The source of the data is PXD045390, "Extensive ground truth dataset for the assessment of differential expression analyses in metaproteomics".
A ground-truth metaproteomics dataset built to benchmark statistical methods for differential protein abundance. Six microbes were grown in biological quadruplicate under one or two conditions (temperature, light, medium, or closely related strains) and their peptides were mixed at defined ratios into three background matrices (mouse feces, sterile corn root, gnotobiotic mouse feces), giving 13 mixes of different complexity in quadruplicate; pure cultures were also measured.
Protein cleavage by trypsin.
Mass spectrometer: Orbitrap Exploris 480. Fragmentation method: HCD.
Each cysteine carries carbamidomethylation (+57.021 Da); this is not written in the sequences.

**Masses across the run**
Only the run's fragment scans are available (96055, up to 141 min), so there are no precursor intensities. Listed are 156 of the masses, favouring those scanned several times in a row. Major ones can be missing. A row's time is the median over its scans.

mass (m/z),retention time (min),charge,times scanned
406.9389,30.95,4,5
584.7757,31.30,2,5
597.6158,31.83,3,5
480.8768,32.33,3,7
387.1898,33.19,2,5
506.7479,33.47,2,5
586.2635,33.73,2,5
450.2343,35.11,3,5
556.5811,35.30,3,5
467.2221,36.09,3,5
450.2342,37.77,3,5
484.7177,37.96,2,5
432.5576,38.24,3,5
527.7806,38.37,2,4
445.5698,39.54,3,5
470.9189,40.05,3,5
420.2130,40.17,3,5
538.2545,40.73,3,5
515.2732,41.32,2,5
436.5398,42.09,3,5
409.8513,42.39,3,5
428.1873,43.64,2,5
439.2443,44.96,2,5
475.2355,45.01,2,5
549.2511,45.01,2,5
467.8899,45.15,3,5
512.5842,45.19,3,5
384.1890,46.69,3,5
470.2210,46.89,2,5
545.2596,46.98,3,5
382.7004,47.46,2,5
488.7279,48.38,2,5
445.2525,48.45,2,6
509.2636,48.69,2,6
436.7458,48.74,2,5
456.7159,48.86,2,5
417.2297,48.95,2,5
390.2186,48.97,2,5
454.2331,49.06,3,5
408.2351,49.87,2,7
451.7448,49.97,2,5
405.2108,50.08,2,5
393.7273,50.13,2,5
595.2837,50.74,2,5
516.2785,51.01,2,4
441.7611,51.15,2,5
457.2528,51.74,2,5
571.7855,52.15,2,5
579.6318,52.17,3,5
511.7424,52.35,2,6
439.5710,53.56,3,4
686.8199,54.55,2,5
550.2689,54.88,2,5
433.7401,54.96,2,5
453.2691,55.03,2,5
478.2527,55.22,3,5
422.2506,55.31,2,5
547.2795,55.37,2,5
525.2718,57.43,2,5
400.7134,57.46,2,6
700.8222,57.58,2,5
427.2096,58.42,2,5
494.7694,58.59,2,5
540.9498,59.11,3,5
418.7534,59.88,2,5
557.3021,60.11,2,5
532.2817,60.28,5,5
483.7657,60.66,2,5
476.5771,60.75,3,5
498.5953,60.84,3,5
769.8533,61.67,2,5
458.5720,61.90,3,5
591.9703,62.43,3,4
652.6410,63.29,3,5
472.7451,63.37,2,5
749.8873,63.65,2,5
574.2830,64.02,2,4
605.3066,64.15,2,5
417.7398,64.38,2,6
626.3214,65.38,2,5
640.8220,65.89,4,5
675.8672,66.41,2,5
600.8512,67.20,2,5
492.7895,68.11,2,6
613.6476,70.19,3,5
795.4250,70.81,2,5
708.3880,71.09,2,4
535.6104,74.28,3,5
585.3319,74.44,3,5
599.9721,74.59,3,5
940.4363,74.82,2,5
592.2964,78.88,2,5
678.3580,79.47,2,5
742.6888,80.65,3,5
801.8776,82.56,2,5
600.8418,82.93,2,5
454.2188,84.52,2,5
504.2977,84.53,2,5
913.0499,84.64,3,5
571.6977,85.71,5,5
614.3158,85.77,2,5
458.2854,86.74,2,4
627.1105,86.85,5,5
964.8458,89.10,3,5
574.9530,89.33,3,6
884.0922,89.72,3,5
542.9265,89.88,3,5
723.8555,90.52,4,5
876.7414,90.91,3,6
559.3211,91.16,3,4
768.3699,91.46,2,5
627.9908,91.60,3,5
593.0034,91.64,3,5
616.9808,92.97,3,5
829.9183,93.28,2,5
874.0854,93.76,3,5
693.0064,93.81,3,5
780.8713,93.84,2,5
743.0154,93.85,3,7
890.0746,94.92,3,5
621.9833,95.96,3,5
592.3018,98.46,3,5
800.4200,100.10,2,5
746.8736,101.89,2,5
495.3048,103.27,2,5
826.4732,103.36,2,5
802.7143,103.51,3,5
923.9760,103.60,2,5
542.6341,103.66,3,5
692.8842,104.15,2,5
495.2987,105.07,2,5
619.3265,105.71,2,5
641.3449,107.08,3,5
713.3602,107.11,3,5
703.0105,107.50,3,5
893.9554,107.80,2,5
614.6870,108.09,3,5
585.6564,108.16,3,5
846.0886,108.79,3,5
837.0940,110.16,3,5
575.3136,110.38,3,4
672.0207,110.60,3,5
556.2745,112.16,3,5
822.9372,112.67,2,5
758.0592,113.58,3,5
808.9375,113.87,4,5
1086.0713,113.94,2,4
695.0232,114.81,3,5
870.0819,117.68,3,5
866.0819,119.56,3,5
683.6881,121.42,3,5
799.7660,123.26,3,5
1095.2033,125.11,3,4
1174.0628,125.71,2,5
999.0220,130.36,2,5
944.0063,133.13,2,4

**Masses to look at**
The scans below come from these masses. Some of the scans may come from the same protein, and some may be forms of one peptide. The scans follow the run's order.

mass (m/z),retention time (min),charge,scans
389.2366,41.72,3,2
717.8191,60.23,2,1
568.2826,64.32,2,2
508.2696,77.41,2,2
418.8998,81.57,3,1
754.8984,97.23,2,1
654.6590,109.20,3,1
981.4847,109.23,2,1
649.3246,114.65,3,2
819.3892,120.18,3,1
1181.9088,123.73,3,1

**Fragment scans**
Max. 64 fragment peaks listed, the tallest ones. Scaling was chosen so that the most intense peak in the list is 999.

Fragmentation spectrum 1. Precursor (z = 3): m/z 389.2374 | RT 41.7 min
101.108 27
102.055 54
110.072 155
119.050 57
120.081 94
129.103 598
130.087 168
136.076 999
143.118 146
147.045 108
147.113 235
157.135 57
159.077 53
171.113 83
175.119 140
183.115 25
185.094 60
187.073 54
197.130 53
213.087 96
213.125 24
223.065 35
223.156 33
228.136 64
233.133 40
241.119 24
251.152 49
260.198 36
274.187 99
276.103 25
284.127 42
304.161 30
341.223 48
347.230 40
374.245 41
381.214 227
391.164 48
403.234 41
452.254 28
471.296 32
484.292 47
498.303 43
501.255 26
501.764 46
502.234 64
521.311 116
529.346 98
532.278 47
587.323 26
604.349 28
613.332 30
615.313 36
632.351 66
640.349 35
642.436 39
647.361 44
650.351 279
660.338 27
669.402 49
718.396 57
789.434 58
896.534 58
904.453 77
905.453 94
Peptide candidates:
1. VAVGAVAKEPPK - 0.90
Source protein: Soluble pyridine nucleotide transhydrogenase (sthA, Q1MHK5, Rhizobium johnstonii)
Annotated peaks:
y1-H2O	129.103
y1	147.113
y1-NH3	130.087
a2	143.118
b2	171.113
y9	896.534
imm E	102.055
y6	669.402
y3	341.223
y10²⁺	498.303
y4-H2O	452.254
imm K	101.108
Probably mixed in: YPDAAYHTVK/3 at m/z 388.86, with y3 347.230, y4 484.292, y5 647.361, y6 718.396, y7 789.434

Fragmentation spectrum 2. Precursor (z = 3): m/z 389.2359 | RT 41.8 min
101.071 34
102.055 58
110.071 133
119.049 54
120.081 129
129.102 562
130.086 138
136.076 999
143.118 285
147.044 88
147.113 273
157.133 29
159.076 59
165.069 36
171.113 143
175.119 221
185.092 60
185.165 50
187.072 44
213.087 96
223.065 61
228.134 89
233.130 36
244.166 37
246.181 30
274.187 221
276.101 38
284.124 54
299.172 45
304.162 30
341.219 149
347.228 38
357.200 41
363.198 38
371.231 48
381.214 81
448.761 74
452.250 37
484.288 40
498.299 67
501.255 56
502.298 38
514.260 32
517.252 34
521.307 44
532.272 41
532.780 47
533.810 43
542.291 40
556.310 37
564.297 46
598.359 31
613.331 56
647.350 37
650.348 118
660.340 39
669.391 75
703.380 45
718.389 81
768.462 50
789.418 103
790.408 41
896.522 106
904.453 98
The same precursor as scan 1 and at about the same time. The peaks in common include that scan's b2, y1, y3, y6, y9 and y10²⁺.
Peptide candidates:
1. VAVGAVAKEPPK - 0.99
Source protein: Soluble pyridine nucleotide transhydrogenase (sthA, Q1MHK5, Rhizobium johnstonii)
Annotated peaks:
y1-H2O	129.102
a2	143.118
y1	147.113
y3	341.219
b2	171.113
y1-NH3	130.086
y9	896.522
internal AVG	228.134
y6	669.391
y9²⁺	448.761
y10²⁺	498.299
imm E	102.055
y7	768.462
internal AVGA	299.172
y4-H2O	452.250
y2	244.166
y5	598.359
Probably mixed in: YPDAAYHTVK/3 at m/z 388.86, with y2 246.181, y3 347.228, y4 484.288, y5 647.350, y6 718.389, y8 904.453

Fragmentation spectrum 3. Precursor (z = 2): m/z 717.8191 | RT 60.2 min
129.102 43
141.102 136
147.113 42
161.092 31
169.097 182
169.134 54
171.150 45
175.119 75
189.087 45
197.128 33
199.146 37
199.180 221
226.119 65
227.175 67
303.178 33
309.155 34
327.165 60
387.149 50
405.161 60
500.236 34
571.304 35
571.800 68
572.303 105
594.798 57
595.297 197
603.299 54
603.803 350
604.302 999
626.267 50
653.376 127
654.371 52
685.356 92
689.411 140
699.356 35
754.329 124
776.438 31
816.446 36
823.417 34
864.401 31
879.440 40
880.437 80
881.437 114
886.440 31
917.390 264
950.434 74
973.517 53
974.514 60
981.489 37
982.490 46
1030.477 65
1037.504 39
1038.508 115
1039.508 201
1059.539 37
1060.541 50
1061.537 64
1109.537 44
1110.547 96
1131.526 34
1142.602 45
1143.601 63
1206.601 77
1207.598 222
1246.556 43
Peptide candidates:
1. STDTLYQCYGAR - 0.99
Source protein: ABC-three component systems C-terminal domain-containing protein (RL2160, Q1MHB3, Rhizobium johnstonii)
Annotated peaks:
y7	917.390
y6	754.329
y1	175.119
y8	1030.477
b4	405.161
b4-H2O	387.149
y5	626.267
b2	189.087
y10	1246.556
y9	1131.526
b5-H2O	500.236
y3	303.178
a2	161.092

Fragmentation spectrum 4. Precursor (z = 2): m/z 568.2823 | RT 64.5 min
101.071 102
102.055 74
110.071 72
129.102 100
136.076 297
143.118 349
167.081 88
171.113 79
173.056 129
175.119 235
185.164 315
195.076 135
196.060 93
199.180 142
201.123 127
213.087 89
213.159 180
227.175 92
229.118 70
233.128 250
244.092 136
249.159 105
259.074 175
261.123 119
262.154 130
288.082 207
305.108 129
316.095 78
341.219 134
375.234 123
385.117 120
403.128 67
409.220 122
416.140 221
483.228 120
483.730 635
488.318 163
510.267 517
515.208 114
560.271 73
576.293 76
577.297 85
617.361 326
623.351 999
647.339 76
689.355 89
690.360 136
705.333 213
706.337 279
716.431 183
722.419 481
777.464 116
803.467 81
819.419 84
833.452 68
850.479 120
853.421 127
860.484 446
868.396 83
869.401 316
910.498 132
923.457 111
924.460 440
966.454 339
Peptide candidates:
1. GIPYECGIAR - 0.90
Source protein: Soluble pyridine nucleotide transhydrogenase (sthA, Q1MHK5, Rhizobium johnstonii)
Annotated peaks:
a2	143.118
imm Y	136.076
y1	175.119
y6	705.333
y8²⁺	483.228
y7	868.396
b2	171.113
y5	576.293
imm E	102.055
b5	560.271
Probably mixed in: DGDQVITAYR/2 at m/z 569.28, with b2 173.056, b3 288.082, y3 409.220, b4 416.140, y4 510.267, b5 515.208, y5 623.351, y6 722.419, y7 850.479

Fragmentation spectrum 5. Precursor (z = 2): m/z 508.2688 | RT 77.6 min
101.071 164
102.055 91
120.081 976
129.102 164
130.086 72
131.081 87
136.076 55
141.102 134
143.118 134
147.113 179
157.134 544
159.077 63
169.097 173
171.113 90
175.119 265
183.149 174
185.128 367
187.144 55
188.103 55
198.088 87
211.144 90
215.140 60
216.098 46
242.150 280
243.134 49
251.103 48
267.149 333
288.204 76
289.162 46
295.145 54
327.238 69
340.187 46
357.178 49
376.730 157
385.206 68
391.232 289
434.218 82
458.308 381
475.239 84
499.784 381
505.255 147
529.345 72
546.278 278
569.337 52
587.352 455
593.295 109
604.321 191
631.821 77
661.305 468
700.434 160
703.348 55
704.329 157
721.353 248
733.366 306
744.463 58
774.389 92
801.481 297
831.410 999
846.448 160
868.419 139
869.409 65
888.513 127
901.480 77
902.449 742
Peptide candidates:
1. IAGLDAWNR - 0.99
Source protein: Soluble pyridine nucleotide transhydrogenase (sthA, Q1MHK5, Rhizobium johnstonii)
Annotated peaks:
y7	831.410
y8	902.449
a2	157.134
y5	661.305
b2	185.128
b3	242.150
y4	546.278
y1	175.119
y6	774.389
y3	475.239
internal AGLD	357.178
y2	289.162
Probably mixed in: FFQSDPFK/2 at m/z 508.25, with y1 147.113, b2 295.145, y3 391.232, y5 593.295, y6 721.353, y7 868.419

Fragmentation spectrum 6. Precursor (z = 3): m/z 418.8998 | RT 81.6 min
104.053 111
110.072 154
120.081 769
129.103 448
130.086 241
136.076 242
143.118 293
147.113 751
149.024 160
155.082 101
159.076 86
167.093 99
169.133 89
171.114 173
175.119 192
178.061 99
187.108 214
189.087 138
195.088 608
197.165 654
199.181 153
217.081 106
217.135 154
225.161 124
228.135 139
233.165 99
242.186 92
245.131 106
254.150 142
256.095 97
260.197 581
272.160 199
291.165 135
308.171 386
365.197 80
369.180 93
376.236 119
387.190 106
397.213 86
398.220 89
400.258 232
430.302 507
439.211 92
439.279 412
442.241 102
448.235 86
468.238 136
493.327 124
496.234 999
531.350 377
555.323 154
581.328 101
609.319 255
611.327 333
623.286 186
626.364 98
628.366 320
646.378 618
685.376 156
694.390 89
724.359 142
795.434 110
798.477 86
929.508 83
Peptide candidates:
1. GHIMGLDTGLLK - 0.99
Source protein: Soluble pyridine nucleotide transhydrogenase (sthA, Q1MHK5, Rhizobium johnstonii)
Annotated peaks:
b5	496.234
y1	147.113
y6	646.378
b2	195.088
y2	260.197
y4	430.302
y1-H2O	129.103
b3	308.171
y5	531.350
y6-H2O	628.366
internal GL-CO	143.118
b6	609.319
y1-NH3	130.086
internal TGL	272.160
internal GL	171.114
internal IM-CO	217.135
imm H	110.072
internal TGL-H2O	254.150
internal DT-CO	189.087
a5	468.238
imm M	104.053
internal IM	245.131
internal DT	217.081
internal GLDT	387.190
a2	167.093
y2-H2O	242.186
b4	439.211
internal TG	159.076
y8-H2O	798.477
y9-H2O	929.508

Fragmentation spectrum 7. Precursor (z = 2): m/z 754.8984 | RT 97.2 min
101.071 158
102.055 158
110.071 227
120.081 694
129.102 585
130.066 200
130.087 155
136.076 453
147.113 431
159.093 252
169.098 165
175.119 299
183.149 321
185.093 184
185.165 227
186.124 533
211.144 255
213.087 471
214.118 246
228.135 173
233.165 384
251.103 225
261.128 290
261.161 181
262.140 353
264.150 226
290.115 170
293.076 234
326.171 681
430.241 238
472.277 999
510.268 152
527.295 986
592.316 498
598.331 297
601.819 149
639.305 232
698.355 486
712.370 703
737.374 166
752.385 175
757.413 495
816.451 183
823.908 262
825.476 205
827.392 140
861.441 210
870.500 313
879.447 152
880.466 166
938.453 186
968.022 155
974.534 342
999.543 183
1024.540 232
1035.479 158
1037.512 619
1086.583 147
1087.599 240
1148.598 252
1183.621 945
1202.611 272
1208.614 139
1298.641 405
Peptide candidates:
1. LPDPSEIGEVPLDK - 0.99
Source protein: ABC-three component systems C-terminal domain-containing protein (RL2160, Q1MHB3, Rhizobium johnstonii)
Annotated peaks:
y4	472.277
y11	1183.621
b3	326.171
b10	1037.512
y1-H2O	129.102
y11²⁺	592.316
y7	757.413
y13²⁺	698.355
y1	147.113
y12	1298.641
y2	262.140
a2	183.149
y8	870.500
b2	211.144
b6	639.305
b9	938.453
y9	999.543
b7	752.385
imm E	102.055
y1-NH3	130.087

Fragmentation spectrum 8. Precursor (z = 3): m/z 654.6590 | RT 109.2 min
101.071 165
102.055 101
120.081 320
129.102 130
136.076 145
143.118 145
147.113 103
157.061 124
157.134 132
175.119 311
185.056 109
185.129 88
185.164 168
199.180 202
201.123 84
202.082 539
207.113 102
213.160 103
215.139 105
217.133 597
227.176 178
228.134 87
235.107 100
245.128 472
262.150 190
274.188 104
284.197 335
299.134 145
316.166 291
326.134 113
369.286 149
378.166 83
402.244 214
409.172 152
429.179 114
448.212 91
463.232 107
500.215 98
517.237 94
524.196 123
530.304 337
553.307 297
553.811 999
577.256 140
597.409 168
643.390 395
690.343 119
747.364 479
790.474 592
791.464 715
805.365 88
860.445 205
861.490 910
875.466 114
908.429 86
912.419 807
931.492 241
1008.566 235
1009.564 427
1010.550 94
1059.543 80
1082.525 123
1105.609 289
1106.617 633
Peptide candidates:
1. M(+15.99)GATDALNLQAIGLEADSR - 0.90
Source protein: Soluble pyridine nucleotide transhydrogenase (sthA, Q1MHK5, Rhizobium johnstonii)
Annotated peaks:
y7	747.364
y2-NH3	245.128
y1	175.119
y9	931.492
y8	860.445
y2	262.150
imm Q	101.071
y5	577.256
y6	690.343
imm E	102.055
y4	448.212
y10	1059.543
Probably mixed in: SNPFAFLQQVR/2 at m/z 653.85, with b2 202.082, y2 274.188, b3 299.134, y3 402.244, b5 517.237, y4 530.304, y5 643.390, y7 861.490, y8 1008.566, y9 1105.609

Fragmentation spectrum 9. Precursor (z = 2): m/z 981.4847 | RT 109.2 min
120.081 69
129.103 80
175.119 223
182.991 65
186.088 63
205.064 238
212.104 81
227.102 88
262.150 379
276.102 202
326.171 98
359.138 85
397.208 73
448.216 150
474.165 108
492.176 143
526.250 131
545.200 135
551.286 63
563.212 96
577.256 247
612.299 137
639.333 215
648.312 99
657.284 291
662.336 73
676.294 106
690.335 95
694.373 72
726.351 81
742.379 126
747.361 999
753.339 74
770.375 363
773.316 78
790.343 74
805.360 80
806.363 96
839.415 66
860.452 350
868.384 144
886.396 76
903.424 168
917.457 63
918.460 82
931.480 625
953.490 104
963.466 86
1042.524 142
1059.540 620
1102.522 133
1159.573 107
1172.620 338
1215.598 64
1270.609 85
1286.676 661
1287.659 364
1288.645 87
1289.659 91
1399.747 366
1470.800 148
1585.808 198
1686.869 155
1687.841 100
Same neutral mass as scan 8, in a different charge state and at about the same time. Shared peaks include that scan's y2, y4, y5, y6, y7, y8, y9 and y10.
Peptide candidates:
1. M(+15.99)GATDALNLQAIGLEADSR - 0.99
Source protein: Soluble pyridine nucleotide transhydrogenase (sthA, Q1MHK5, Rhizobium johnstonii)
Annotated peaks:
y7	747.361
y12	1286.676
y9	931.480
y10	1059.540
y2	262.150
y13	1399.747
y8	860.452
y11	1172.620
y5	577.256
b2	205.064
y1	175.119
b3	276.102
b16	1585.808
b9	903.424
y16	1686.869
y4	448.216
y14	1470.800
b5	492.176
y10-NH3	1042.524
b7-CH4SO	612.299
b6-H2O	545.200
b11	1102.522
b5-H2O	474.165
b7	676.294
b6	563.212
y6	690.335
b4-H2O	359.138
b3-CH4SO	212.104
b8-NH3	773.316
b9-NH3	886.396
b8	790.343
b12	1215.598

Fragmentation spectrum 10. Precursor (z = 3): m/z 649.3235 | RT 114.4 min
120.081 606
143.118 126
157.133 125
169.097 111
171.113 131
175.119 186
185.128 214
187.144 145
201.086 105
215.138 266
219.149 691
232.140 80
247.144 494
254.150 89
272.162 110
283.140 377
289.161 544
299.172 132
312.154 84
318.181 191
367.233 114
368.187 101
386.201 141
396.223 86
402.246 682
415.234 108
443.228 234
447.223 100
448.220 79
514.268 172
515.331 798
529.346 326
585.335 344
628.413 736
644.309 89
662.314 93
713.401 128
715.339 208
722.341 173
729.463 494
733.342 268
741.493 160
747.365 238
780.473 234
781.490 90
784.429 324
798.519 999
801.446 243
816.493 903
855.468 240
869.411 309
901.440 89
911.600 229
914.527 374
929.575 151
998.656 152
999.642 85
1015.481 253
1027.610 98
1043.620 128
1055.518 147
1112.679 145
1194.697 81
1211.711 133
Compared with scan 9, the neutral mass is about 16.01 Da lighter. Recurring here: that scan's y1, y4 and y7.
Peptide candidates:
1. MGATDALNLQAIGLEADSR - 0.60
Source protein: Soluble pyridine nucleotide transhydrogenase (sthA, Q1MHK5, Rhizobium johnstonii), if the peptide is right
Annotated peaks:
b9-H2O	869.411
b10	1015.481
y7	747.365
y1	175.119
y4	448.220
Probably mixed in: FVAEGGTAPANLSTLIIGGR/3 at m/z 648.69, with y2 232.140, b2 247.144, y3 289.161, b3 318.181, y4 402.246, b4 447.223, y5 515.331, y6 628.413, b7 662.314, y7 729.463, y8 816.493, b10 901.440, y9 929.575, y10 1043.620, y12 1211.711

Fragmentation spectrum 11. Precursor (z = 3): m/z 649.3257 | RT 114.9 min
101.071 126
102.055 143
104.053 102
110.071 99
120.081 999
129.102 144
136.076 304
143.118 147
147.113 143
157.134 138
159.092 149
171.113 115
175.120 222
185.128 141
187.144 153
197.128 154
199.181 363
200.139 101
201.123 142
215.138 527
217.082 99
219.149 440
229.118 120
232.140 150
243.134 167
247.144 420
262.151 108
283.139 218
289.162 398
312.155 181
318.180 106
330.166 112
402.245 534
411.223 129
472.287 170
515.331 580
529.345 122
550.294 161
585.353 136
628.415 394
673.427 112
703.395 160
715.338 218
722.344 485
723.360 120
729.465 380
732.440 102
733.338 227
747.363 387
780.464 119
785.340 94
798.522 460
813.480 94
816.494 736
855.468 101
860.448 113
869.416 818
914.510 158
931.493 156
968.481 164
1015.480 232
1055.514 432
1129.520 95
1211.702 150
Relative to scan 9, the neutral mass is about 16.00 Da lighter. The peaks in common include that scan's y1, y2, y7, y8 and y9.
Peptide candidates:
1. MGATDALNLQAIGLEADSR - 0.90
Source protein: Soluble pyridine nucleotide transhydrogenase (sthA, Q1MHK5, Rhizobium johnstonii)
Annotated peaks:
b9-H2O	869.416
y7	747.363
b10	1015.480
y1	175.120
y9	931.493
imm E	102.055
imm Q	101.071
y8	860.448
y2	262.151
imm M	104.053
Probably mixed in: FVAEGGTAPANLSTLIIGGR/3 at m/z 648.69, with y2 232.140, b2 247.144, y3 289.162, b3 318.180, y4 402.245, y5 515.331, y6 628.415, y7 729.465, y8 816.494

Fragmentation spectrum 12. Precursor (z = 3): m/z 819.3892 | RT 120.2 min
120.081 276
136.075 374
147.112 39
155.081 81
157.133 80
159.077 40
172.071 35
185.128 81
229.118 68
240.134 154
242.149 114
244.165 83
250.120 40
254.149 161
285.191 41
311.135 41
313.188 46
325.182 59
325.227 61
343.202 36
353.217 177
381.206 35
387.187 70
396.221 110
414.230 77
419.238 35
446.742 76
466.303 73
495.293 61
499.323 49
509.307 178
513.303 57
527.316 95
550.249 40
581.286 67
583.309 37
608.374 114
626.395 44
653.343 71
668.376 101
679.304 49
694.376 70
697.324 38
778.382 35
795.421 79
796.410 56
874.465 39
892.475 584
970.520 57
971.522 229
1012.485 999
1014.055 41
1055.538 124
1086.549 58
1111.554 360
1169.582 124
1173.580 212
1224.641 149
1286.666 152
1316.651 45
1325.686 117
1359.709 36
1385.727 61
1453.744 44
Peptide candidates:
1. GTVEYFVENTFNYPTLAEAYK - 0.99
Source protein: Soluble pyridine nucleotide transhydrogenase (sthA, Q1MHK5, Rhizobium johnstonii)
Annotated peaks:
y8	892.475
imm Y	136.075
imm F	120.081
b3-H2O	240.134
y10	1169.582
y9	1055.538
y7	795.421
y8²⁺	446.742
y6	694.376
b4	387.187
y5	581.286
b6-H2O	679.304
y11	1316.651
b2	159.077
b5	550.249
y1	147.112
y8-H2O	874.465
b6	697.324
internal PTLAEA	583.309
b7-H2O	778.382
Probably mixed in: ALGATIVPFDYAPFR/2 at m/z 819.44, with b2 185.128, b3 242.149, b4 313.188, y3 419.238, b6 527.316, y5 653.343, y8 1012.485, y9 1111.554, y10 1224.641, y11 1325.686, y13 1453.744

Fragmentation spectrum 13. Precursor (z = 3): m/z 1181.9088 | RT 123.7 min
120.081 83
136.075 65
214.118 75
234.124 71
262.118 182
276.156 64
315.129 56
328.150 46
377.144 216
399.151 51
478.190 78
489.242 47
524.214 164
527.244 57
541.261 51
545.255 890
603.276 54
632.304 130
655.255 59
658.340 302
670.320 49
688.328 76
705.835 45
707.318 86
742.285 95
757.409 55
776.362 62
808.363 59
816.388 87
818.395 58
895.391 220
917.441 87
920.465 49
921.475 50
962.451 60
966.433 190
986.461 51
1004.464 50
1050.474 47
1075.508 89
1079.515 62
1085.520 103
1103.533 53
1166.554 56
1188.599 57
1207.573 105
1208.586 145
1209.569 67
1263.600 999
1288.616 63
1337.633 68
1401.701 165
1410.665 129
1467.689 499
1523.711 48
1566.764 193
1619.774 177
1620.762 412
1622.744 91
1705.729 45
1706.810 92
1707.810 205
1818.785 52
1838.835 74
Peptide candidates:
1. VNPETFQTSVANIYAAGDVVGFPSLASTSMEQGR - 0.99
Source protein: Soluble pyridine nucleotide transhydrogenase (sthA, Q1MHK5, Rhizobium johnstonii)
Annotated peaks:
y12	1263.600
y14	1467.689
y8	895.391
y15	1566.764
y9	966.433
b13	1401.701
y12²⁺	632.304
y13	1410.665
b10-H2O	1085.520
b8	917.441
b7	816.388
y6	707.318
imm F	120.081
b6	688.328
b2	214.118
imm Y	136.075
b12	1288.616
y10	1079.515
y7	808.363
internal EQG	315.129
y11	1166.554
internal PETFQ	603.276
b10	1103.533
b5	541.261
b9-H2O	986.461
b9	1004.464
b6-H2O	670.320
y4	489.242
internal PET	328.150
y13²⁺	705.835
Probably mixed in: NFDFMSPWEGTEYVLPGDEK/2 at m/z 1181.02, with b2 262.118, y2 276.156, b3 377.144, b4 524.214, y5 545.255, b5 655.255, y6 658.340, b6 742.285, y7 757.409

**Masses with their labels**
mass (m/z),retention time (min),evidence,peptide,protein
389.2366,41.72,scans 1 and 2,VAVGAVAKEPPK,sthA
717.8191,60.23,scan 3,STDTLYQCYGAR,ABC-three component systems C-terminal domain-containing protein (Q1MHB3)
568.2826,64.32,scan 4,GIPYECGIAR,sthA
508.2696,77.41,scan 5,IAGLDAWNR,sthA
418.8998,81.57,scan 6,GHIMGLDTGLLK,sthA
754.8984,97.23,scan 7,LPDPSEIGEVPLDK,ABC-three component systems C-terminal domain-containing protein (Q1MHB3)
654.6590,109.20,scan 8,M(+15.99)GATDALNLQAIGLEADSR,sthA
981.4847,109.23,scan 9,M(+15.99)GATDALNLQAIGLEADSR,sthA
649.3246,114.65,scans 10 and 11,MGATDALNLQAIGLEADSR,sthA
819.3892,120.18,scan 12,GTVEYFVENTFNYPTLAEAYK,sthA
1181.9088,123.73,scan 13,VNPETFQTSVANIYAAGDVVGFPSLASTSMEQGR,sthA

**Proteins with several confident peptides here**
- Scans 1, 2, 4, 5, 6, 8, 9, 11, 12 and 13: 7 peptides of Soluble pyridine nucleotide transhydrogenase (sthA, Q1MHK5, Rhizobium johnstonii). These scans cover residues 271-289, 294-327, 332-343, 369-378, 385-396 and 431-460 of its 468 residues. Scan 10 may belong here too.
- Scans 3 and 7: 2 peptides of ABC-three component systems C-terminal domain-containing protein (RL2160, Q1MHB3, Rhizobium johnstonii). These scans cover residues 57-68 and 186-199 of its 312 residues.